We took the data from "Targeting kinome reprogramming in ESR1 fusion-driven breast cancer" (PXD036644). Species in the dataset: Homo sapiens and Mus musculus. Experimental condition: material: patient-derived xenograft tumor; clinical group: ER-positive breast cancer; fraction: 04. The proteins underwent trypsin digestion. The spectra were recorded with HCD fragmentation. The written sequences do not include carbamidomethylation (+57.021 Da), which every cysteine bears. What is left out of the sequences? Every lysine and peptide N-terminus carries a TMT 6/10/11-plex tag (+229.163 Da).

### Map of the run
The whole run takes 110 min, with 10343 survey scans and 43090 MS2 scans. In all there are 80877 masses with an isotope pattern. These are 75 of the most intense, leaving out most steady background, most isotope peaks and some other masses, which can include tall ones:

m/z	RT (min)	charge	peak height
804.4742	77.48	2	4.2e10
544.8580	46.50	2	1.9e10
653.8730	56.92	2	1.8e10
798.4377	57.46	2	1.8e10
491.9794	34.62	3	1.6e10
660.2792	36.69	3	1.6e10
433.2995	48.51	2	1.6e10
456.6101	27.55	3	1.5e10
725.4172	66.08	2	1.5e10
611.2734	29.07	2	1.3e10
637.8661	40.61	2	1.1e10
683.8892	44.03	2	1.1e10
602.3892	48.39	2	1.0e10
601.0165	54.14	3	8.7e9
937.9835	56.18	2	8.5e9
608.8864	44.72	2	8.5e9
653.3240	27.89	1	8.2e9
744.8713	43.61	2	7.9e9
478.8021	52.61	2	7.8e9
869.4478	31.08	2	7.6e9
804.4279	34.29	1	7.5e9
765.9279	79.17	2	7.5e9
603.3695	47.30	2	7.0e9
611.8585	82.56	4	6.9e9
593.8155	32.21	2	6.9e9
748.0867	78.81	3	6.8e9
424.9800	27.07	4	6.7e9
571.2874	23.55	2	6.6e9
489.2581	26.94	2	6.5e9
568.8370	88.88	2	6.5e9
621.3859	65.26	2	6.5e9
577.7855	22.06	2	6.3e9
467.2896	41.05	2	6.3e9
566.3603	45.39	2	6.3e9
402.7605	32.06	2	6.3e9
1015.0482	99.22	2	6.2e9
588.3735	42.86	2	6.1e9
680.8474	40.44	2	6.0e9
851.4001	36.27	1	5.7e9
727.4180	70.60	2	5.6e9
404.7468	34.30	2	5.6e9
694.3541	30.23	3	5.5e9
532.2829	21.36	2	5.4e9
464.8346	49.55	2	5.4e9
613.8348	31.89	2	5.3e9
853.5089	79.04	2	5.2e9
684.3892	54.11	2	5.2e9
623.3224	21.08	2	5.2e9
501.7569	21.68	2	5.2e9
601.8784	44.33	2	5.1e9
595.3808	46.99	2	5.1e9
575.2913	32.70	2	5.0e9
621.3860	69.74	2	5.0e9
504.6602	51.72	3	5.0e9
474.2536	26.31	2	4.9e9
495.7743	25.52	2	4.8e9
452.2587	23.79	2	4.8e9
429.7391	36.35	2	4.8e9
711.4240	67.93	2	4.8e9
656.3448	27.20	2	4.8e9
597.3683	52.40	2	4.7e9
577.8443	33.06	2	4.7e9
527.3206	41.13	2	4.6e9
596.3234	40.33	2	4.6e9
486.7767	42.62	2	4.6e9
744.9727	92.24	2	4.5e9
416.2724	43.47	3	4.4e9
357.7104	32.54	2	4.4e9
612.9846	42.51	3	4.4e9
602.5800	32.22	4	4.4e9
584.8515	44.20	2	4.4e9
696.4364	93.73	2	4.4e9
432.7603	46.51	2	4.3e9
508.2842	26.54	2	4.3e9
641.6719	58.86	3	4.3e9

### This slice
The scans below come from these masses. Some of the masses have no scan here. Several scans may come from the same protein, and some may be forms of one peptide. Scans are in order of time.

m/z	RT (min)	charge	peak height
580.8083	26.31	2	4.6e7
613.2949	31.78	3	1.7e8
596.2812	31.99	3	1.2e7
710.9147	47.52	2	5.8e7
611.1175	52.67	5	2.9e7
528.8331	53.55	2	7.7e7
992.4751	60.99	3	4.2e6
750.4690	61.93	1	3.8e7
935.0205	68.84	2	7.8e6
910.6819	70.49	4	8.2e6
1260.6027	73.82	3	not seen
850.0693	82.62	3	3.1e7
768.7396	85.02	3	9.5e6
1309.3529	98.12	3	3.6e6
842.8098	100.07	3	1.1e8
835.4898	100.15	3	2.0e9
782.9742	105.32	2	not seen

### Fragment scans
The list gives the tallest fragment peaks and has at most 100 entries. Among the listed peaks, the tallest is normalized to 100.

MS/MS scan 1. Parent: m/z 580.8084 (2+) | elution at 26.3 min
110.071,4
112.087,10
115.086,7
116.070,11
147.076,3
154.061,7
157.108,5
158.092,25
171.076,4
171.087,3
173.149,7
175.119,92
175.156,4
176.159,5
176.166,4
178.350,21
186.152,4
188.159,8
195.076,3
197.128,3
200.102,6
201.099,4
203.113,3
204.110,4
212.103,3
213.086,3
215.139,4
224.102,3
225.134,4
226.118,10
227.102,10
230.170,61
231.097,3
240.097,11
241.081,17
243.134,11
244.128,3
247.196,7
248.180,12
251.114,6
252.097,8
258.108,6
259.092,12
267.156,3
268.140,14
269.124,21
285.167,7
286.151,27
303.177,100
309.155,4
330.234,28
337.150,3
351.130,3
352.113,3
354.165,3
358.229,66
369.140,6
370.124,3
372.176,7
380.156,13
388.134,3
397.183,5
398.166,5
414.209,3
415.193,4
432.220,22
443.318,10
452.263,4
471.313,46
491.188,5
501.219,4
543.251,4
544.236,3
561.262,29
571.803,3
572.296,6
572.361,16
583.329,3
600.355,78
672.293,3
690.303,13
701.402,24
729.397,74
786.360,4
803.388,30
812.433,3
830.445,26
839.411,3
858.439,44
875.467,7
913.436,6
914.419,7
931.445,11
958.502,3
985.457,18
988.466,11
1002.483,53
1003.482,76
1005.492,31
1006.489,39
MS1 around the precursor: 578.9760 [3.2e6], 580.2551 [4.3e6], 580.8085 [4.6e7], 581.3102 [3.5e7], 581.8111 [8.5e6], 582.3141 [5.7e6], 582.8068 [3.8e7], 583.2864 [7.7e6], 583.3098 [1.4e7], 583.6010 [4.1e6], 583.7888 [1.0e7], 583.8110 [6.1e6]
Peak identities:
m/z 175.119: y1 +R
m/z 303.177: y2 +Q
m/z 432.220: y3 +E
m/z 561.262: y4 +E
m/z 690.303: y5 +E
m/z 803.388: y6 +L
m/z 358.229: b1 +Q
m/z 471.313: b2 +L
m/z 600.355: b3 +E
m/z 729.397: b4 +E
m/z 858.439: b5 +E
m/z 157.108: y1-H2O
m/z 158.092: y1-NH3
m/z 285.167: y2-H2O
m/z 286.151: y2-NH3
m/z 414.209: y3-H2O
m/z 415.193: y3-NH3
m/z 543.251: y4-H2O
m/z 544.236: y4-NH3
m/z 672.293: y5-H2O
m/z 786.360: y6-NH3
m/z 583.329: b3-NH3
m/z 330.234: a1
m/z 443.318: a2
m/z 572.361: a3
m/z 701.402: a4
m/z 830.445: a5
m/z 571.803: p-H2O(2+)
m/z 572.296: p-NH3(2+)
m/z 215.139: internal LE-CO
m/z 231.097: internal EE-CO
m/z 240.097: internal EQ-H2O
m/z 241.081: internal EE-H2O
m/z 243.134: internal LE
m/z 258.108: internal EQ
m/z 259.092: internal EE
m/z 354.165: internal LEE-H2O
m/z 370.124: internal EEE-H2O
m/z 372.176: internal LEE
m/z 388.134: internal EEE
m/z 501.219: internal LEEE
m/z 112.087: immonium R-NH3
m/z 230.170: tag ion
Best match: QLEEEQR
Confidence: 0.99

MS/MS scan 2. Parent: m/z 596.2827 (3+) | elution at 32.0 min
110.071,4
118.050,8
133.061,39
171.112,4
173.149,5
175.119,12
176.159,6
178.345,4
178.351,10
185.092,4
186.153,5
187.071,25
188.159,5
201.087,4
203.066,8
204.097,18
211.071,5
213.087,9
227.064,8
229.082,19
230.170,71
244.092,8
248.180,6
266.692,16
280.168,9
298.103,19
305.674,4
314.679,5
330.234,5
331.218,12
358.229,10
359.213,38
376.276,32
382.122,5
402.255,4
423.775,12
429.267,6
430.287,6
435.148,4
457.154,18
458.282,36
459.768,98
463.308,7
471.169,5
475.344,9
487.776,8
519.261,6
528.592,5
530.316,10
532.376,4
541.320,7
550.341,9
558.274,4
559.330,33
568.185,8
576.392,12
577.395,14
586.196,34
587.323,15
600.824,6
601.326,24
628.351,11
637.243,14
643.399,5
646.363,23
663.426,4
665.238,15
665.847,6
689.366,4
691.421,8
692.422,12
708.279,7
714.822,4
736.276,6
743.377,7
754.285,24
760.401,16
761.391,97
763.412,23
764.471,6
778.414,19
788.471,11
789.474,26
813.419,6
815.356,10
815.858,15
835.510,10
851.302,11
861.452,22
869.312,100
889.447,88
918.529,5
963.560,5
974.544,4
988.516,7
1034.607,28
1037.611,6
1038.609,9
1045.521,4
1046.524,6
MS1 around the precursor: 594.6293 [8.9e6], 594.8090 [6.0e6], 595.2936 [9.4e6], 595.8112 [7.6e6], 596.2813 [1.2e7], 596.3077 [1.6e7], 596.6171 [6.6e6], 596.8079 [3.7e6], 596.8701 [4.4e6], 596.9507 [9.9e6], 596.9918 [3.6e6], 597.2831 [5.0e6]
Peak identities:
m/z 227.064: y2 +AD(+21.98)
m/z 457.154: y4 +TE
m/z 586.196: y5 +E
m/z 869.312: y8 +PAD
m/z 714.822: y11(2+) +SKD
m/z 359.213: b1 +E
m/z 402.255: b3(2+) +SK
m/z 918.529: b4 +D
m/z 459.768: b4(2+)
m/z 601.326: b7(2+) +PAD
m/z 665.847: b8(2+) +E
m/z 568.185: y5-H2O
m/z 851.302: y8-H2O
m/z 331.218: a1
m/z 230.170: tag ion
Best match: ESKDPADETEAD, carrying a sodium ion in place of a proton (+21.982 Da) at an undetermined site
Confidence: 0.90

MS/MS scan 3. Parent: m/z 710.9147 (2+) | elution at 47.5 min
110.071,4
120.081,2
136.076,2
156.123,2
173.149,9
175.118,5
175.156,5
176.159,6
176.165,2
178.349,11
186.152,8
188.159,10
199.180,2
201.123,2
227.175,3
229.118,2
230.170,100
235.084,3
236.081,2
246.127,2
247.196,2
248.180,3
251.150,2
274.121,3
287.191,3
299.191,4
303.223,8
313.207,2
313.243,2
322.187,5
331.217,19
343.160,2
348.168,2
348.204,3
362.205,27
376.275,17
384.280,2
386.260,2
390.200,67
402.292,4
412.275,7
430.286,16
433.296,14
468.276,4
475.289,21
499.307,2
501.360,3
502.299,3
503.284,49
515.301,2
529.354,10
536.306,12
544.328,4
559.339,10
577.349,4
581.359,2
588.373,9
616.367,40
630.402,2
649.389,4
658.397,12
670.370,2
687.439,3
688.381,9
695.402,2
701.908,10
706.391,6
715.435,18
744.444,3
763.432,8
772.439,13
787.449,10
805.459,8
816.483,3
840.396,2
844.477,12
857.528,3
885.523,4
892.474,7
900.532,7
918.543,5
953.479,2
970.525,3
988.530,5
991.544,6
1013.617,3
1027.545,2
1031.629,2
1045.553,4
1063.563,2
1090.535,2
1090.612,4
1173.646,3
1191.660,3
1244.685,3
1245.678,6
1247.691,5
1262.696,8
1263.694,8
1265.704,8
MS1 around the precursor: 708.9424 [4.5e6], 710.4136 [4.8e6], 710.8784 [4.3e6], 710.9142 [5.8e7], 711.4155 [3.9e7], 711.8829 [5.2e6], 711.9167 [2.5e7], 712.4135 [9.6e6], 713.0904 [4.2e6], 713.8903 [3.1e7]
Peak identities:
m/z 376.275: y1 +K
m/z 536.306: y2 +C
m/z 649.389: y3 +I
m/z 763.432: y4 +N
m/z 892.474: y5 +E
m/z 991.544: y6 +V
m/z 1090.612: y7 +V
m/z 331.217: b1 +T
m/z 430.286: b2 +V
m/z 529.354: b3 +V
m/z 658.397: b4 +E
m/z 772.439: b5 +N
m/z 885.523: b6 +I
m/z 1045.553: b7 +C
m/z 412.275: b2-H2O
m/z 1027.545: b7-H2O
m/z 303.223: a1
m/z 402.292: a2
m/z 501.360: a3
m/z 630.402: a4
m/z 744.444: a5
m/z 857.528: a6
m/z 701.908: p-H2O(2+)
m/z 343.160: internal VEN
m/z 230.170: tag ion
Best match: TVVENICK
Confidence: 0.99

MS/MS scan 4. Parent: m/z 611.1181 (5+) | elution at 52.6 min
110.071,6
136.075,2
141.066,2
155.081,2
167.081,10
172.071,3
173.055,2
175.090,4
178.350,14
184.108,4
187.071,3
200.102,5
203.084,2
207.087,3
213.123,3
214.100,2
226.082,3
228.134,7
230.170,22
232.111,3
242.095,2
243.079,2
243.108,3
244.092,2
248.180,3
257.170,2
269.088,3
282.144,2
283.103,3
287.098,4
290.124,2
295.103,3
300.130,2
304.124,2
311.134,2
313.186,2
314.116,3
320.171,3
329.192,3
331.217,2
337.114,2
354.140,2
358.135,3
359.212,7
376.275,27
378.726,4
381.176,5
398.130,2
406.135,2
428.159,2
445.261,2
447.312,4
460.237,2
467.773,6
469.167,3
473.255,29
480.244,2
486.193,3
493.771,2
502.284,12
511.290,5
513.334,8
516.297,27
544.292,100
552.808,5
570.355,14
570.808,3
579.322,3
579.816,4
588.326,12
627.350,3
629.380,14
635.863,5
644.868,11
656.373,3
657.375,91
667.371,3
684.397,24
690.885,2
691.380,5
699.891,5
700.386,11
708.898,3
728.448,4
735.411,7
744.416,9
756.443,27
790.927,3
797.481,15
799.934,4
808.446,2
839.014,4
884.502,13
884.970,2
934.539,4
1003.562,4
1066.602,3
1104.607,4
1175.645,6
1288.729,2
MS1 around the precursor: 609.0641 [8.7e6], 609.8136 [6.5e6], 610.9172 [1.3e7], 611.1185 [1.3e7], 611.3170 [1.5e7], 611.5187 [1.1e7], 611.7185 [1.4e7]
Peak identities:
m/z 376.275: y1 +K
m/z 513.334: y2 +H
m/z 257.170: y2(2+)
m/z 570.355: y3 +G
m/z 684.397: y4 +N
m/z 797.481: y5 +L
m/z 934.539: y6 +H
m/z 467.773: y6(2+)
m/z 511.290: y7(2+) +S
m/z 359.212: b1 +E
m/z 473.255: b2 +N
m/z 544.292: b3 +A
m/z 657.375: b4 +L
m/z 756.443: b5 +V
m/z 884.502: b6 +Q
m/z 667.371: y4-NH3
m/z 1003.562: y7-H2O
m/z 502.284: y7-H2O(2+)
m/z 331.217: a1
m/z 445.261: a2
m/z 516.297: a3
m/z 629.380: a4
m/z 728.448: a5
m/z 172.071: internal GN
m/z 173.055: internal DG
m/z 175.090: internal AM-CO
m/z 187.071: internal AD
m/z 200.102: internal QA
m/z 203.084: internal AM
m/z 228.134: internal VQ
m/z 243.108: internal NQ
m/z 244.092: internal ADG
m/z 287.098: internal DGN
m/z 300.130: internal GNQ
m/z 313.186: internal AQL
m/z 358.135: internal ADGN
m/z 110.071: immonium H
m/z 230.170: tag ion
Best match: ENALVQM(+15.99)ADGNQAQLAMSHLNGHK
Confidence: 0.45
Other possibilities: ENALVQMADGNQAQLAM(+15.99)SHLNGHK - 0.45
Positional isomers that this scan does not fully resolve.

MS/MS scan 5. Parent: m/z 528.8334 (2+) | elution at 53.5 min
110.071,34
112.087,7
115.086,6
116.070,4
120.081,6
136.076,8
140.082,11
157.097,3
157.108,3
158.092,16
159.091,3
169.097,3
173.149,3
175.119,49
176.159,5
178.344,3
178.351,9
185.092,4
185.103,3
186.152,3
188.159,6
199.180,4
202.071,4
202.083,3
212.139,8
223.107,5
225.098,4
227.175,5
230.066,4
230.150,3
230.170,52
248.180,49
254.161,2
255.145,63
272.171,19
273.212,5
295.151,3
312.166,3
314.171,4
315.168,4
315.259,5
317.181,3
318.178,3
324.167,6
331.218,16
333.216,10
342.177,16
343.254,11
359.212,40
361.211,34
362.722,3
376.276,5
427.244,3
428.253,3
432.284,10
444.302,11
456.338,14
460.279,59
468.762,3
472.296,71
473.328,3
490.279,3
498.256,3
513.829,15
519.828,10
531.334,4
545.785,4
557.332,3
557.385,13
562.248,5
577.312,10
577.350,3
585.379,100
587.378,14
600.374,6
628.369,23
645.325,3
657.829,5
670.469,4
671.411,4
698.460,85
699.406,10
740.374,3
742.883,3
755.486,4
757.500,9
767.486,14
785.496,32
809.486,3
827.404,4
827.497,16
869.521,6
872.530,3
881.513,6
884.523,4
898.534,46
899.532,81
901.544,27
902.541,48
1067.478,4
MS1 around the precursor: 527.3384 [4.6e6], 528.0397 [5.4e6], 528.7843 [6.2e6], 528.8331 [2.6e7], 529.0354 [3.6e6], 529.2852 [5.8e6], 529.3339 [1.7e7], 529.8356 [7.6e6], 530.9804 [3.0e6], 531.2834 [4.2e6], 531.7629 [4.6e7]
Peak identities:
m/z 175.119: y1 +R
m/z 272.171: y2 +P
m/z 359.212: b1 +E
m/z 472.296: b2 +L
m/z 585.379: b3 +I
m/z 698.460: b4 +L
m/z 785.496: b5 +S
m/z 157.108: y1-H2O
m/z 158.092: y1-NH3
m/z 254.161: y2-H2O
m/z 255.145: y2-NH3
m/z 342.177: y3-NH3
m/z 767.486: b5-H2O
m/z 331.218: a1
m/z 444.302: a2
m/z 557.385: a3
m/z 670.469: a4
m/z 757.500: a5
m/z 519.828: p-H2O(2+)
m/z 112.087: immonium R-NH3
m/z 230.170: tag ion
Best match: ELILSPR
Confidence: 0.95

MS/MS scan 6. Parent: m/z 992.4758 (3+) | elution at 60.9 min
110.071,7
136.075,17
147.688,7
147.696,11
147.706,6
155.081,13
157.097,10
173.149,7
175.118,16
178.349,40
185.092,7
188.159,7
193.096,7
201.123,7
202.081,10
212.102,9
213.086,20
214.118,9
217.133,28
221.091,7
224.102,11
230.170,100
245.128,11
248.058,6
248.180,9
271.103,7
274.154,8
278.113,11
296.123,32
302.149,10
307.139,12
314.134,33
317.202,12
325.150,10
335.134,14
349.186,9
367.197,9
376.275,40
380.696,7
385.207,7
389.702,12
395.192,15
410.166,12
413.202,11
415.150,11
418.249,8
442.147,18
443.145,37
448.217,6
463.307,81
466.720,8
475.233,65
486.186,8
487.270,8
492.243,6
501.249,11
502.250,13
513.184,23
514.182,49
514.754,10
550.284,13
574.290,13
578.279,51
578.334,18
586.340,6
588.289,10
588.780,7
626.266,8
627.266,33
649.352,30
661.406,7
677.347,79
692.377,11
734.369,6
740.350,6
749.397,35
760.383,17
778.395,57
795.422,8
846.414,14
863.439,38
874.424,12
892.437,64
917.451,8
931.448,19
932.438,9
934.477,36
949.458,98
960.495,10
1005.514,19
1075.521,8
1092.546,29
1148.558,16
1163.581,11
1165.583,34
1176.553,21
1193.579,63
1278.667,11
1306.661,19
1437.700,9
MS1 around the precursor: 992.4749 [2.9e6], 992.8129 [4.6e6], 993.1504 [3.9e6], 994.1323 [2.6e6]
Peak identities:
m/z 376.275: y1 +K
m/z 463.307: y2 +S
m/z 578.334: y3 +D
m/z 692.377: y4 +N
m/z 749.397: y5 +G
m/z 863.439: y6 +N
m/z 934.477: y7 +A
m/z 1005.514: y8 +A
m/z 1092.546: y9 +S
m/z 1163.581: y10 +A
m/z 317.202: b1 +S
m/z 418.249: b2 +T
m/z 578.279: b3 +C
m/z 677.347: b4 +V
m/z 778.395: b5 +T
m/z 892.437: b6 +N
m/z 949.458: b7 +G
m/z 1193.579: b9 +PF
m/z 1306.661: b10 +I
m/z 1437.700: b11 +M
m/z 846.414: y6-NH3
m/z 917.451: y7-NH3
m/z 1075.521: y9-NH3
m/z 760.383: b5-H2O
m/z 874.424: b6-H2O
m/z 931.448: b7-H2O
m/z 932.438: b7-NH3
m/z 1176.553: b9-NH3
m/z 550.284: a3
m/z 649.352: a4
m/z 1165.583: a9
m/z 1278.667: a10
m/z 155.081: internal GP
m/z 201.123: internal VT
m/z 202.081: internal SN
m/z 217.133: internal PF-CO
m/z 245.128: internal PF
m/z 302.149: internal GPF
m/z 230.170: tag ion
Best match: STCVTNGPFIMSSNSASAANGNDSK
Confidence: 0.99

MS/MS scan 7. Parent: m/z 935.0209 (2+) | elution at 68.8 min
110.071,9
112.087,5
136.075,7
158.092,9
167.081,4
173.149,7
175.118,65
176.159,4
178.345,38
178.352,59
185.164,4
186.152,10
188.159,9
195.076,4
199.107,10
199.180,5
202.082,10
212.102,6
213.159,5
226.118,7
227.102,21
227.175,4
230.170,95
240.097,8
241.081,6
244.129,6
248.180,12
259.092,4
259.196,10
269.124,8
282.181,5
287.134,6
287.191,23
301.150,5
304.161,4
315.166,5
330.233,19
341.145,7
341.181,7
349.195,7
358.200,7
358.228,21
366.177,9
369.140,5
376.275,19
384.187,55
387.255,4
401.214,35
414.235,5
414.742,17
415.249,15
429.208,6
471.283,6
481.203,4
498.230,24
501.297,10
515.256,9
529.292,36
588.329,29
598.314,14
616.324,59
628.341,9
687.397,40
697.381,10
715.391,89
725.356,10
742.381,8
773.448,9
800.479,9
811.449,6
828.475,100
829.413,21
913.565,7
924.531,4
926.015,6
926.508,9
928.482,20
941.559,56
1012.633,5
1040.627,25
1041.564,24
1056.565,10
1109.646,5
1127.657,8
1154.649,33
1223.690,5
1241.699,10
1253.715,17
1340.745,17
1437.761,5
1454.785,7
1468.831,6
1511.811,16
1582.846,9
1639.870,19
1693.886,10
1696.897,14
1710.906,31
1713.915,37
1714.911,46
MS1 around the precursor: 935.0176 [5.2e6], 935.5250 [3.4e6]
Peak identities:
m/z 175.118: y1 +R
m/z 304.161: y2 +E
m/z 401.214: y3 +P
m/z 515.256: y4 +N
m/z 628.341: y5 +L
m/z 742.381: y6 +N
m/z 829.413: y7 +S
m/z 928.482: y8 +V
m/z 1041.564: y9 +L
m/z 1154.649: y10 +L
m/z 1253.715: y11 +V
m/z 1340.745: y12 +S
m/z 1454.785: y13 +N
m/z 1511.811: y14 +G
m/z 1582.846: y15 +A
m/z 287.191: b1 +G
m/z 358.228: b2 +A
m/z 415.249: b3 +G
m/z 529.292: b4 +N
m/z 616.324: b5 +S
m/z 715.391: b6 +V
m/z 828.475: b7 +L
m/z 941.559: b8 +L
m/z 1040.627: b9 +V
m/z 1127.657: b10 +S
m/z 1241.699: b11 +N
m/z 1468.831: b13 +LN
m/z 158.092: y1-NH3
m/z 287.134: y2-NH3
m/z 384.187: y3-NH3
m/z 498.230: y4-NH3
m/z 725.356: y6-NH3
m/z 1437.761: y13-NH3
m/z 598.314: b5-H2O
m/z 697.381: b6-H2O
m/z 811.449: b7-NH3
m/z 924.531: b8-NH3
m/z 1109.646: b10-H2O
m/z 1223.690: b11-H2O
m/z 259.196: a1
m/z 330.233: a2
m/z 387.255: a3
m/z 501.297: a4
m/z 588.329: a5
m/z 687.397: a6
m/z 800.479: a7
m/z 913.565: a8
m/z 1012.633: a9
m/z 926.015: p-H2O(2+)
m/z 926.508: p-NH3(2+)
m/z 185.164: internal VL-CO
m/z 199.107: internal PE-CO
m/z 199.180: internal LL-CO
m/z 202.082: internal NS
m/z 212.102: internal NP
m/z 213.159: internal VL
m/z 227.102: internal PE
m/z 227.175: internal LL
m/z 301.150: internal NSV
m/z 315.166: internal SNL
m/z 341.145: internal NPE
m/z 414.235: internal NSVL
m/z 429.208: internal SNLN
m/z 112.087: immonium R-NH3
m/z 230.170: tag ion
Best match: GAGNSVLLVSNLNPER
Confidence: 0.99

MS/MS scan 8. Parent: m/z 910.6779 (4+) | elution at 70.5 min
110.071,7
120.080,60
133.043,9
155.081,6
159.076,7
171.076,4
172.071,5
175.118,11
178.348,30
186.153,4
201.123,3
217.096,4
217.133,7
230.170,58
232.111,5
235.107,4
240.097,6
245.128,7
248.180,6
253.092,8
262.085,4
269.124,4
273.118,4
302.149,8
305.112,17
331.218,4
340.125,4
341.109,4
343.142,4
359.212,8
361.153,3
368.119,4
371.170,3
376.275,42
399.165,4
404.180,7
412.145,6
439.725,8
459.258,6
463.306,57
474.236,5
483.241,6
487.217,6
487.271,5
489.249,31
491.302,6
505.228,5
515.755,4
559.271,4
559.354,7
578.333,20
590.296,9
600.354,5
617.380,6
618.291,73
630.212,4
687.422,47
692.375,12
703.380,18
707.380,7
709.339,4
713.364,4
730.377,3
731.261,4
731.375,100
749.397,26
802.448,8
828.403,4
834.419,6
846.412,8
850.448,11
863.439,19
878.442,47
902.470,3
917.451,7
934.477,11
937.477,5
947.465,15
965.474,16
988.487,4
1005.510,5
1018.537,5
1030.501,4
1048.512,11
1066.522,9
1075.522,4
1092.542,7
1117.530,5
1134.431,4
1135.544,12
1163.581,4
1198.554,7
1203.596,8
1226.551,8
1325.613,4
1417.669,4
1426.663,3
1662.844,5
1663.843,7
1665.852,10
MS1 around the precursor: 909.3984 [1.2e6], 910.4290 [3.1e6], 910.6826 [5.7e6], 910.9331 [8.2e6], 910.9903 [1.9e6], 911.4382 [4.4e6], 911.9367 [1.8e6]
Against scan 6, this peptide measures about 664.28 Da heavier. The peaks in common include scan 6's y3, y4, y5, y6, y7, y8, y9 and y10.
Peak identities:
m/z 376.275: y1 +K
m/z 463.306: y2 +S
m/z 578.333: y3 +D
m/z 692.375: y4 +N
m/z 749.397: y5 +G
m/z 863.439: y6 +N
m/z 934.477: y7 +A
m/z 1005.510: y8 +A
m/z 1092.542: y9 +S
m/z 1163.581: y10 +A
m/z 489.249: b3 +GSD
m/z 618.291: b4 +E
m/z 731.375: b5 +L
m/z 878.442: b6 +F
m/z 965.474: b7 +S
m/z 1066.522: b8 +T
m/z 1226.551: b9 +C
m/z 1325.613: b10 +V
m/z 1426.663: b11 +T
m/z 846.412: y6-NH3
m/z 917.451: y7-NH3
m/z 988.487: y8-NH3
m/z 1075.522: y9-NH3
m/z 713.364: b5-H2O
m/z 947.465: b7-H2O
m/z 1048.512: b8-H2O
m/z 590.296: a4
m/z 703.380: a5
m/z 850.448: a6
m/z 937.477: a7
m/z 1198.554: a9
m/z 155.081: internal GP
m/z 159.076: internal SA
m/z 172.071: internal NG
m/z 201.123: internal VT
m/z 217.096: internal FS-H2O
m/z 217.133: internal PF-CO
m/z 235.107: internal FS
m/z 245.128: internal PF
m/z 262.085: internal TC
m/z 269.124: internal NGP
m/z 273.118: internal TNG
m/z 302.149: internal GPF
m/z 343.142: internal TCV-H2O
m/z 361.153: internal TCV
m/z 505.228: internal DELF
m/z 120.080: immonium F
m/z 133.043: immonium C(cam)
m/z 230.170: tag ion
Best match: GSDELFSTCVTNGPFIM(+15.99)SSNSASAANGNDSK
Confidence: 0.99

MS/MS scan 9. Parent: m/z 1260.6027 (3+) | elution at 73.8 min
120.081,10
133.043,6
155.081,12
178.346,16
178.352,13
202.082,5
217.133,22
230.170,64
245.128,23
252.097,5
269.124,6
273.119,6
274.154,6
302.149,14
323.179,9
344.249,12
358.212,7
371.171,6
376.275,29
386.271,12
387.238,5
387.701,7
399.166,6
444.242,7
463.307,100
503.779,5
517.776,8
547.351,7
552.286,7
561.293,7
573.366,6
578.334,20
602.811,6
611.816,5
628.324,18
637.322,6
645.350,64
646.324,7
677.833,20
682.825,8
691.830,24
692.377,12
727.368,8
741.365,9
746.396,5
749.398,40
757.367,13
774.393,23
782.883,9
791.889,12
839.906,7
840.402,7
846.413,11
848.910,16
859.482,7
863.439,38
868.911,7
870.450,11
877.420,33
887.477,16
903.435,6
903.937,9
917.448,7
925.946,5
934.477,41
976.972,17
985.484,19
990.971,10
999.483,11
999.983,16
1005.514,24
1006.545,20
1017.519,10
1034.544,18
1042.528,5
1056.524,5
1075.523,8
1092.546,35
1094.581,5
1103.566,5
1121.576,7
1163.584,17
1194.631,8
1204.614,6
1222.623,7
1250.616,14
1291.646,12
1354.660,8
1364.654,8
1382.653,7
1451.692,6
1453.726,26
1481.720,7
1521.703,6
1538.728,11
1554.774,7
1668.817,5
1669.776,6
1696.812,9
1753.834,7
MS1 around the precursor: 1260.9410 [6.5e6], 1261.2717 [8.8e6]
Compared with scan 6, the neutral mass is about 804.38 Da heavier. The peaks in common include scan 6's y3, y4, y5, y6, y7, y8, y9 and y10. Shifted by that mass: scan 6's b1 to 1121.576 (b8 here), b2 to 1222.623 (b9 here), b3 to 1382.653 (b10 here), b4 to 1481.720 (b11 here), b6 to 1696.812 (b13 here).
Peak identities:
m/z 376.275: y1 +K
m/z 463.307: y2 +S
m/z 578.334: y3 +D
m/z 692.377: y4 +N
m/z 749.398: y5 +G
m/z 863.439: y6 +N
m/z 934.477: y7 +A
m/z 1005.514: y8 +A
m/z 1092.546: y9 +S
m/z 1163.584: y10 +A
m/z 1250.616: y11 +S
m/z 1364.654: y12 +N
m/z 1451.692: y13 +S
m/z 1538.728: y14 +S
m/z 1669.776: y15 +M
m/z 386.271: b1 +R
m/z 645.350: b4 +GSD
m/z 323.179: b4(2+)
m/z 774.393: b5 +E
m/z 387.701: b5(2+)
m/z 887.477: b6 +L
m/z 444.242: b6(2+)
m/z 1034.544: b7 +F
m/z 517.776: b7(2+)
m/z 1121.576: b8 +S
m/z 561.293: b8(2+)
m/z 1222.623: b9 +T
m/z 611.816: b9(2+)
m/z 1382.653: b10 +C
m/z 691.830: b10(2+)
m/z 1481.720: b11 +V
m/z 741.365: b11(2+)
m/z 791.889: b12(2+) +T
m/z 1696.812: b13 +N
m/z 848.910: b13(2+)
m/z 1753.834: b14 +G
m/z 877.420: b14(2+)
m/z 925.946: b15(2+) +P
m/z 999.483: b16(2+) +F
m/z 846.413: y6-NH3
m/z 917.448: y7-NH3
m/z 1075.523: y9-NH3
m/z 1521.703: y14-NH3
m/z 628.324: b4-NH3
m/z 757.367: b5-NH3
m/z 870.450: b6-NH3
m/z 1017.519: b7-NH3
m/z 1103.566: b8-H2O
m/z 552.286: b8-H2O(2+)
m/z 1204.614: b9-H2O
m/z 602.811: b9-H2O(2+)
m/z 782.883: b12-H2O(2+)
m/z 839.906: b13-H2O(2+)
m/z 840.402: b13-NH3(2+)
m/z 868.911: b14-NH3(2+)
m/z 990.971: b16-NH3(2+)
m/z 746.396: a5
m/z 859.482: a6
m/z 1006.545: a7
m/z 1194.631: a9
m/z 1354.660: a10
m/z 1453.726: a11
m/z 1668.817: a13
m/z 155.081: internal GP
m/z 202.082: internal SN
m/z 217.133: internal PF-CO
m/z 245.128: internal PF
m/z 269.124: internal NGP
m/z 273.119: internal TNG
m/z 302.149: internal GPF
m/z 358.212: internal PFI
m/z 120.081: immonium F
m/z 133.043: immonium C(cam)
m/z 230.170: tag ion
m/z 999.983: b16(2+)+i
Best match: RGSDELFSTCVTNGPFIMSSNSASAANGNDSK
Confidence: 0.99

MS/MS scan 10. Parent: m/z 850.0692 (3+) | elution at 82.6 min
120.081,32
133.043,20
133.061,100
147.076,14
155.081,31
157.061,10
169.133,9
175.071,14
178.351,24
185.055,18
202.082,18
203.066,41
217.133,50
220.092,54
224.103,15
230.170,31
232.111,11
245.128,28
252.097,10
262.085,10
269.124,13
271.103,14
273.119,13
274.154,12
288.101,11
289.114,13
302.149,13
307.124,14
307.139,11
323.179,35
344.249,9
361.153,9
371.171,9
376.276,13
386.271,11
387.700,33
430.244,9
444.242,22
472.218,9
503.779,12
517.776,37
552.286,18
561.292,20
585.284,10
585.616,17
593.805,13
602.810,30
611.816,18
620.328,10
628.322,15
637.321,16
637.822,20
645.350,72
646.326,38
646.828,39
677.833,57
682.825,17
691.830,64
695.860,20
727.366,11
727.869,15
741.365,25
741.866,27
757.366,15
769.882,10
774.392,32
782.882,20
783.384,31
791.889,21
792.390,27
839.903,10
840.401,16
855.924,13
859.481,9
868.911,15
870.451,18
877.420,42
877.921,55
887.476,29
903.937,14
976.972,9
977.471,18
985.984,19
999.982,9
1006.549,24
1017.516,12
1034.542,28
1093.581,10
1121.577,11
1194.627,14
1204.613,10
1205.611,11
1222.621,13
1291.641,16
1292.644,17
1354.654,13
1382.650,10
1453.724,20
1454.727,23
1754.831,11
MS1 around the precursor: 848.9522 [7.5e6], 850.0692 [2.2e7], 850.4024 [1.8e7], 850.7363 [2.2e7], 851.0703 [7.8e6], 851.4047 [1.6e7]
Against scan 9, this peptide measures about 1231.60 Da lighter. Shared peaks include scan 9's b8(2+), b9, b9(2+), b10, b10(2+), b11(2+), b12(2+) and b14(2+). Shifted by that mass: scan 9's y13 to 220.092 (y2 here), y14 to 307.124 (y3 here).
Peak identities:
m/z 133.061: y1 +N
m/z 220.092: y2 +S
m/z 307.124: y3 +S
m/z 386.271: b1 +R
m/z 645.350: b4 +GSD
m/z 323.179: b4(2+)
m/z 774.392: b5 +E
m/z 387.700: b5(2+)
m/z 887.476: b6 +L
m/z 444.242: b6(2+)
m/z 1034.542: b7 +F
m/z 517.776: b7(2+)
m/z 1121.577: b8 +S
m/z 561.292: b8(2+)
m/z 1222.621: b9 +T
m/z 611.816: b9(2+)
m/z 1382.650: b10 +C
m/z 691.830: b10(2+)
m/z 741.365: b11(2+) +V
m/z 791.889: b12(2+) +T
m/z 877.420: b14(2+) +NG
m/z 202.082: y2-H2O
m/z 203.066: y2-NH3
m/z 289.114: y3-H2O
m/z 628.322: b4-NH3
m/z 757.366: b5-NH3
m/z 870.451: b6-NH3
m/z 1017.516: b7-NH3
m/z 552.286: b8-H2O(2+)
m/z 1204.613: b9-H2O
m/z 602.810: b9-H2O(2+)
m/z 682.825: b10-H2O(2+)
m/z 782.882: b12-H2O(2+)
m/z 839.903: b13-H2O(2+)
m/z 840.401: b13-NH3(2+)
m/z 868.911: b14-NH3(2+)
m/z 859.481: a6
m/z 1006.549: a7
m/z 1093.581: a8
m/z 1194.627: a9
m/z 1354.654: a10
m/z 147.076: internal SS-CO
m/z 155.081: internal GP
m/z 157.061: internal SS-H2O
m/z 175.071: internal SS
m/z 217.133: internal PF-CO
m/z 245.128: internal PF
m/z 262.085: internal TC
m/z 269.124: internal NGP
m/z 273.119: internal TNG
m/z 302.149: internal GPF
m/z 361.153: internal TCV
m/z 120.081: immonium F
m/z 133.043: immonium C(cam)
m/z 230.170: tag ion
m/z 741.866: b11(2+)+i
m/z 783.384: b12-H2O(2+)+i
m/z 792.390: b12(2+)+i
m/z 877.921: b14(2+)+i
m/z 1205.611: b9-H2O+i
Best match: RGSDELFSTCVTNGPFIMSSN
Confidence: 0.99

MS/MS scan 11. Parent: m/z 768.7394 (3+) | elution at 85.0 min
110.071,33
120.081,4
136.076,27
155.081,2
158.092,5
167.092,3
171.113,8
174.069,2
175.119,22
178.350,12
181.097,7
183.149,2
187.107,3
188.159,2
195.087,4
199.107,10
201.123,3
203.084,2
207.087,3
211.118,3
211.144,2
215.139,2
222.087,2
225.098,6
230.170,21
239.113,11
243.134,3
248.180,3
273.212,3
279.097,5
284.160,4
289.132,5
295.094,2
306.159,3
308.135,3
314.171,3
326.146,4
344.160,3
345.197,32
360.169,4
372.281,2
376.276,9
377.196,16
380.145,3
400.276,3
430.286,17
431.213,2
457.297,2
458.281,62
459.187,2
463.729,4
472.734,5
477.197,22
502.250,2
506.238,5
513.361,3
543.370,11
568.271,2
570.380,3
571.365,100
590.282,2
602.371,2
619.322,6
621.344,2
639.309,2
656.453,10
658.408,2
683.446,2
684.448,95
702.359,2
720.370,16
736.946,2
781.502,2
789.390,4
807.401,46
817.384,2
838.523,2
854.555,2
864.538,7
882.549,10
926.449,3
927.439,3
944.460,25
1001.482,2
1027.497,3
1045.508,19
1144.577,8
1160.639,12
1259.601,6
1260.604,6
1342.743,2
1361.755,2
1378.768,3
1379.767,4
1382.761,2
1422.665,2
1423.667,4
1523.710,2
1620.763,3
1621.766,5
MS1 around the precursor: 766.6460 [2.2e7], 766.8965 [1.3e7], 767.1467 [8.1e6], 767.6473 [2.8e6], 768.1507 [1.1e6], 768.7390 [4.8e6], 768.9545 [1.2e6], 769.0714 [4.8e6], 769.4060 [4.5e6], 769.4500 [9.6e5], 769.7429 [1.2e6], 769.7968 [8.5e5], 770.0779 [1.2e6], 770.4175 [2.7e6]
Peak identities:
m/z 175.119: y1 +R
m/z 306.159: y2 +M
m/z 377.196: y3 +A
m/z 506.238: y4 +E
m/z 619.322: y5 +L
m/z 720.370: y6 +T
m/z 807.401: y7 +S
m/z 944.460: y8 +H
m/z 472.734: y8(2+)
m/z 1045.508: y9 +T
m/z 1144.577: y10 +V
m/z 1259.601: y11 +D
m/z 1422.665: y12 +Y
m/z 1523.710: y13 +T
m/z 1620.763: y14 +P
m/z 345.197: b1 +D
m/z 458.281: b2 +I
m/z 571.365: b3 +I
m/z 684.448: b4 +L
m/z 781.502: b5 +P
m/z 882.549: b6 +T
m/z 1160.639: b8 +YD
m/z 158.092: y1-NH3
m/z 289.132: y2-NH3
m/z 360.169: y3-NH3
m/z 702.359: y6-H2O
m/z 789.390: y7-H2O
m/z 926.449: y8-H2O
m/z 927.439: y8-NH3
m/z 463.729: y8-H2O(2+)
m/z 1027.497: y9-H2O
m/z 864.538: b6-H2O
m/z 1342.743: b10-H2O
m/z 430.286: a2
m/z 543.370: a3
m/z 656.453: a4
m/z 854.555: a6
m/z 171.113: internal PT-CO
m/z 181.097: internal PT-H2O
m/z 183.149: internal LP-CO
m/z 199.107: internal PT
m/z 201.123: internal VT
m/z 203.084: internal AM
m/z 207.087: internal HS-H2O
m/z 211.118: internal TH-CO
m/z 211.144: internal LP
m/z 215.139: internal TL
m/z 225.098: internal HS
m/z 239.113: internal TH
m/z 243.134: internal LE
m/z 279.097: internal YD
m/z 308.135: internal THS-H2O
m/z 314.171: internal LEA
m/z 326.146: internal THS
m/z 380.145: internal TYD
m/z 431.213: internal STLE
m/z 477.197: internal PTYD
m/z 110.071: immonium H
m/z 136.076: immonium Y
m/z 230.170: tag ion
m/z 1260.604: y11+i
m/z 1423.667: y12+i
m/z 1621.766: y14+i
Best match: DIILPTYDVTHSTLEAMR
Confidence: 0.99

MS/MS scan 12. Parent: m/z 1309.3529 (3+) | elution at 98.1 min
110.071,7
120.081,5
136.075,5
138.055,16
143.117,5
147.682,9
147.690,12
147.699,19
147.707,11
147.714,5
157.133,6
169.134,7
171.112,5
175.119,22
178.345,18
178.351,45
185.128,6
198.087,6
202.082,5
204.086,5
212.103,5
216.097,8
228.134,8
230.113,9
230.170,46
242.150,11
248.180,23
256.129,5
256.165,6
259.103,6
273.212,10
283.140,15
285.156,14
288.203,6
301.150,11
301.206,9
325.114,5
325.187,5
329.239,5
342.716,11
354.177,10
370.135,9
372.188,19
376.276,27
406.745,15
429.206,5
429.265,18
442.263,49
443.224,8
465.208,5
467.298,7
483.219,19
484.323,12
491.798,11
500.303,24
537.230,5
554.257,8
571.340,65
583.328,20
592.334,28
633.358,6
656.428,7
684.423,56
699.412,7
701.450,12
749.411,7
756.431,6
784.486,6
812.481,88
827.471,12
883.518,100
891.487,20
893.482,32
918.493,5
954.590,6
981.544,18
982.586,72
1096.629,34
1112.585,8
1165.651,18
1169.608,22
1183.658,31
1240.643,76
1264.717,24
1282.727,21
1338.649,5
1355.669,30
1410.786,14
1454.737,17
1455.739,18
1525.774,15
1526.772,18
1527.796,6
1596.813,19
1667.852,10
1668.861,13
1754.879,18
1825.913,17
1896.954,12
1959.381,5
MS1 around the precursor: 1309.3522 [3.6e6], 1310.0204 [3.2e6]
Peak identities:
m/z 175.119: y1 +R
m/z 288.203: y2 +L
m/z 484.323: y4 +PV
m/z 699.412: y6 +QS
m/z 756.431: y7 +G
m/z 827.471: y8 +A
m/z 301.206: b1 +A
m/z 429.265: b2 +Q
m/z 500.303: b3 +A
m/z 571.340: b4 +A
m/z 684.423: b5 +L
m/z 812.481: b6 +Q
m/z 883.518: b7 +A
m/z 982.586: b8 +V
m/z 1096.629: b9 +N
m/z 1183.658: b10 +S
m/z 1282.727: b11 +V
m/z 1410.786: b12 +Q
m/z 467.298: y4-NH3
m/z 981.544: y10-CH4SO
m/z 1112.585: y11-CH4SO
m/z 1169.608: y12-CH4SO
m/z 1240.643: y13-CH4SO
m/z 1355.669: y14-CH4SO
m/z 1454.737: y15-CH4SO
m/z 1525.774: y16-CH4SO
m/z 1596.813: y17-CH4SO
m/z 1667.852: y18-CH4SO
m/z 1754.879: y19-CH4SO
m/z 1825.913: y20-CH4SO
m/z 1896.954: y21-CH4SO
m/z 1165.651: b10-H2O
m/z 1264.717: b11-H2O
m/z 273.212: a1
m/z 656.428: a5
m/z 784.486: a6
m/z 954.590: a8
m/z 212.103: internal AAS-H2O
m/z 230.113: internal AAS
m/z 242.150: internal AAV
m/z 256.165: internal AAL
m/z 259.103: internal SGN
m/z 283.140: internal VNS-H2O
m/z 285.156: internal AVN
m/z 301.150: internal VNS
m/z 372.188: internal AVNS
m/z 429.206: internal NSVQ
m/z 230.170: tag ion
m/z 1455.739: y15-CH4SO+i
m/z 1526.772: y16-CH4SO+i
m/z 1668.861: y18-CH4SO+i
Best match: AQAALQAVNSVQSGNLALAASAAAVDAGMAM(+15.99)AGQSPVLR
Confidence: 0.55
Other possibilities: AQAALQAVNSVQSGNLALAASAAAVDAGM(+15.99)AMAGQSPVLR - 0.45
Positional isomers that this scan does not fully resolve.

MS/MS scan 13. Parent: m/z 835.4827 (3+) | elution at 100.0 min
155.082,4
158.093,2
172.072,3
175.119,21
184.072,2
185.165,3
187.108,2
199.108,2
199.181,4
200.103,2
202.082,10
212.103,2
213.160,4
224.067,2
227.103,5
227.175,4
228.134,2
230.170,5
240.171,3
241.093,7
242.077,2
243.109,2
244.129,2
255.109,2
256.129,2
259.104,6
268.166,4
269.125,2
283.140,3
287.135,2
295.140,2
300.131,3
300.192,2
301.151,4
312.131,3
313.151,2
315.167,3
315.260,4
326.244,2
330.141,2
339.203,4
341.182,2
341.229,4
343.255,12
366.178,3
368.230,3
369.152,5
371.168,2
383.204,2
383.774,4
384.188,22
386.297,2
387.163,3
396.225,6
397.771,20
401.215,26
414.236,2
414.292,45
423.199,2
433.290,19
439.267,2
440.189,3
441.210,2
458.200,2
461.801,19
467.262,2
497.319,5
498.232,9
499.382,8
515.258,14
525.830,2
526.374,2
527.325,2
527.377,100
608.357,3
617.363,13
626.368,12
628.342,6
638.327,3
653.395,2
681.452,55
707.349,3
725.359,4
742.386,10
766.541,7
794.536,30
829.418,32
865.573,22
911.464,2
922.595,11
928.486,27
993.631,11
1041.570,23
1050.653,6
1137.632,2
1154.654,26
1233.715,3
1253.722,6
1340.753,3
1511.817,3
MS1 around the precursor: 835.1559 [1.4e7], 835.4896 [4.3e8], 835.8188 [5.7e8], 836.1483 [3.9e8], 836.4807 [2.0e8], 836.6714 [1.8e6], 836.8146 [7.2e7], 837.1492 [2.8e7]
Compared with scan 7, the neutral mass is about 635.40 Da heavier. Recurring here: that scan's y6, y7, y8, y9, y10, y11, y12 and y14. Moved by the same mass: that scan's b1 to 922.595 (b8 here), b2 to 993.631 (b9 here), b3 to 1050.653 (b10 here).
Peak identities:
m/z 175.119: y1 +R
m/z 401.215: y3 +PE
m/z 515.258: y4 +N
m/z 628.342: y5 +L
m/z 742.386: y6 +N
m/z 829.418: y7 +S
m/z 928.486: y8 +V
m/z 1041.570: y9 +L
m/z 1154.654: y10 +L
m/z 1253.722: y11 +V
m/z 1340.753: y12 +S
m/z 1511.817: y14 +GN
m/z 343.255: b1 +I
m/z 414.292: b2 +A
m/z 527.377: b3 +I
m/z 681.452: b5 +PG
m/z 794.536: b6 +L
m/z 865.573: b7 +A
m/z 922.595: b8 +G
m/z 993.631: b9 +A
m/z 1050.653: b10 +G
m/z 158.093: y1-NH3
m/z 287.135: y2-NH3
m/z 383.204: y3-H2O
m/z 384.188: y3-NH3
m/z 498.232: y4-NH3
m/z 725.359: y6-NH3
m/z 911.464: y8-NH3
m/z 1137.632: y10-NH3
m/z 1233.715: b12-H2O
m/z 315.260: a1
m/z 386.297: a2
m/z 499.382: a3
m/z 766.541: a6
m/z 155.082: internal PG
m/z 172.072: internal GN
m/z 184.072: internal NS-H2O
m/z 185.165: internal VL-CO
m/z 187.108: internal SV
m/z 199.108: internal PE-CO
m/z 199.181: internal LL-CO
m/z 200.103: internal AGA
m/z 202.082: internal NS
m/z 212.103: internal NP
m/z 213.160: internal VL
m/z 227.103: internal PE
m/z 227.175: internal LL
m/z 228.134: internal NL
m/z 241.093: internal GNS-H2O
m/z 243.109: internal AGN
m/z 259.104: internal GNS
m/z 268.166: internal IPG
m/z 283.140: internal NSV-H2O
m/z 300.131: internal GAGN
m/z 300.192: internal SVL
m/z 301.151: internal NSV
m/z 315.167: internal SNL
m/z 326.244: internal VLL
m/z 330.141: internal AGNS
m/z 339.203: internal AIPG
m/z 396.225: internal PGLAG
m/z 414.236: internal NSVL
m/z 467.262: internal PGLAGA
m/z 230.170: tag ion
Best match: IAIPGLAGAGNSVLLVSNLNPER
Confidence: 0.99

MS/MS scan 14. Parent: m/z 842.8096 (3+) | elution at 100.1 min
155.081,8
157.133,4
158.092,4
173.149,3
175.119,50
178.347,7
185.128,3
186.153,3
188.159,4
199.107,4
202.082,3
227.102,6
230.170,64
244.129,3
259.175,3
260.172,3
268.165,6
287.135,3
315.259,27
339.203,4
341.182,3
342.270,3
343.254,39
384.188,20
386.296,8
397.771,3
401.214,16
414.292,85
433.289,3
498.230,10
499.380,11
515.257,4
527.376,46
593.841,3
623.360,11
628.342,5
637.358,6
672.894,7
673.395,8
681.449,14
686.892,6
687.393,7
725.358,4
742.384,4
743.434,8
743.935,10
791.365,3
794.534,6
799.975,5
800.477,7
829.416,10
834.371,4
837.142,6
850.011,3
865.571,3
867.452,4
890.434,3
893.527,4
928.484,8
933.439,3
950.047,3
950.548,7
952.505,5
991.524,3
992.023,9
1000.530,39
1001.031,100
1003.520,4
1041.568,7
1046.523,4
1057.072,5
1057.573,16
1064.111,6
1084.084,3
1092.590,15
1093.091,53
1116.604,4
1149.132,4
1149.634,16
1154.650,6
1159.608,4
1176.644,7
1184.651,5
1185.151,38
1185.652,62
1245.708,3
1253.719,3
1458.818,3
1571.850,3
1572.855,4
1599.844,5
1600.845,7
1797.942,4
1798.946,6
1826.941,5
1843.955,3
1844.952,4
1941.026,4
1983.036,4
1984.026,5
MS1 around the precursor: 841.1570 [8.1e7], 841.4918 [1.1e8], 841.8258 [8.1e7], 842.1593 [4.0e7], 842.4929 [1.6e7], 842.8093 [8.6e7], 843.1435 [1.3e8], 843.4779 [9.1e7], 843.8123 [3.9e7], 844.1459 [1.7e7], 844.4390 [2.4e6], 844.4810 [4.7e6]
Peak identities: none made
Best match: no peptide assigned

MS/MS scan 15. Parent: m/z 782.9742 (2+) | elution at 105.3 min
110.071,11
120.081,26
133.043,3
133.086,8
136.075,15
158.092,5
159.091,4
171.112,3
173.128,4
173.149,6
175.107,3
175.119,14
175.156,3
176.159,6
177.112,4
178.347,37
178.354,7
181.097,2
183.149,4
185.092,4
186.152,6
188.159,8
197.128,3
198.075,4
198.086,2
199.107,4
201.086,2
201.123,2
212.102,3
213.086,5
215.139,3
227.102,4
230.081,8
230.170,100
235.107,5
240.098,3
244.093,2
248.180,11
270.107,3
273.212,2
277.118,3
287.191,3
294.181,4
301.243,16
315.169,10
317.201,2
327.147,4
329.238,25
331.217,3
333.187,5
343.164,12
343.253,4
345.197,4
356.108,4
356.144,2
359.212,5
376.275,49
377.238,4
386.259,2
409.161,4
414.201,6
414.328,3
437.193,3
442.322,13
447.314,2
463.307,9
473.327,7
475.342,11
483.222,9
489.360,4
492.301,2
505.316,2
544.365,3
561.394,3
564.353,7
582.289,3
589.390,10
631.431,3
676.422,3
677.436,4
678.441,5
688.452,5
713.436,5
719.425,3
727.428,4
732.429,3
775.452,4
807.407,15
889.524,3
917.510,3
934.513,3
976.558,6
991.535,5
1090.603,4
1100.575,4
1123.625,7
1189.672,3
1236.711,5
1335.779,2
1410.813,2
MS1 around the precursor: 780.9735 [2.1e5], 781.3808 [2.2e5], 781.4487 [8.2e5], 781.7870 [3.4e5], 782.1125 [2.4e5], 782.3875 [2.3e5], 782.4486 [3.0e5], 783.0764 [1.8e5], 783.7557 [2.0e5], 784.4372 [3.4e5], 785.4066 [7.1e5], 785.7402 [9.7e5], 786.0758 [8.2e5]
Peak identities:
m/z 376.275: y1 +K
m/z 475.342: y2 +V
m/z 631.431: y4 +GV
m/z 688.452: y5 +G
m/z 889.524: y7 +SN
m/z 976.558: y8 +S
m/z 1123.625: y9 +F
m/z 1236.711: y10 +L
m/z 329.238: b1 +V
m/z 442.322: b2 +L
m/z 589.390: b3 +F
m/z 676.422: b4 +S
m/z 934.513: b7 +SNG
m/z 991.535: b8 +G
m/z 1090.603: b9 +V
m/z 1189.672: b10 +V
m/z 301.243: a1
m/z 414.328: a2
m/z 561.394: a3
m/z 120.081: immonium F
m/z 230.170: tag ion
Best match: VLFSSNGGVVK
Confidence: 0.99

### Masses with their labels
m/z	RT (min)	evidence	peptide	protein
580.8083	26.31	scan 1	QLEEEQR	TNIK (or a close relative)
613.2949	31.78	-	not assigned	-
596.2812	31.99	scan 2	ESKDPADETEAD, carrying a sodium ion in place of a proton (+21.982 Da) at an undetermined site	STMN1
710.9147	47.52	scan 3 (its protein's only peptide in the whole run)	TVVENICK	Nup107 (rests on one peptide)
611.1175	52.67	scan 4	ENALVQM(+15.99)ADGNQAQLAMSHLNGHK (site uncertain)	PTBP1
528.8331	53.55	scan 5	ELILSPR	STMN1
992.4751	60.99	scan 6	STCVTNGPFIMSSNSASAANGNDSK	PTBP1
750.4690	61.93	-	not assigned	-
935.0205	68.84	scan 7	GAGNSVLLVSNLNPER	PTBP1
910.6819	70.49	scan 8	GSDELFSTCVTNGPFIM(+15.99)SSNSASAANGNDSK	PTBP1
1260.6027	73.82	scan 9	RGSDELFSTCVTNGPFIMSSNSASAANGNDSK	PTBP1
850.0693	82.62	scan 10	RGSDELFSTCVTNGPFIMSSN	PTBP1
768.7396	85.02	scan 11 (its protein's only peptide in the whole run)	DIILPTYDVTHSTLEAMR	Poglut3 (rests on one peptide)
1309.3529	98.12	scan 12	AQAALQAVNSVQSGNLALAASAAAVDAGMAM(+15.99)AGQSPVLR (site uncertain)	PTBP1
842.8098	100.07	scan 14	not assigned	-
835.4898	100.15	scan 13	IAIPGLAGAGNSVLLVSNLNPER	PTBP1
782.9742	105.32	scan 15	VLFSSNGGVVK	PTBP1

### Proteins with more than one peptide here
- Scans 2 and 5: 2 peptides of Stathmin (STMN1, P16949, Homo sapiens). These scans cover residues 21-27 and 138-149 of its 149 residues.
- Scans 4, 6, 7, 8, 9, 10, 12, 13 and 15: 9 peptides of Polypyrimidine tract-binding protein 1 (PTBP1, P26599, Homo sapiens). These scans cover residues 14-45, 147-185, 352-374, 401-424 and 498-508 of its 557 residues.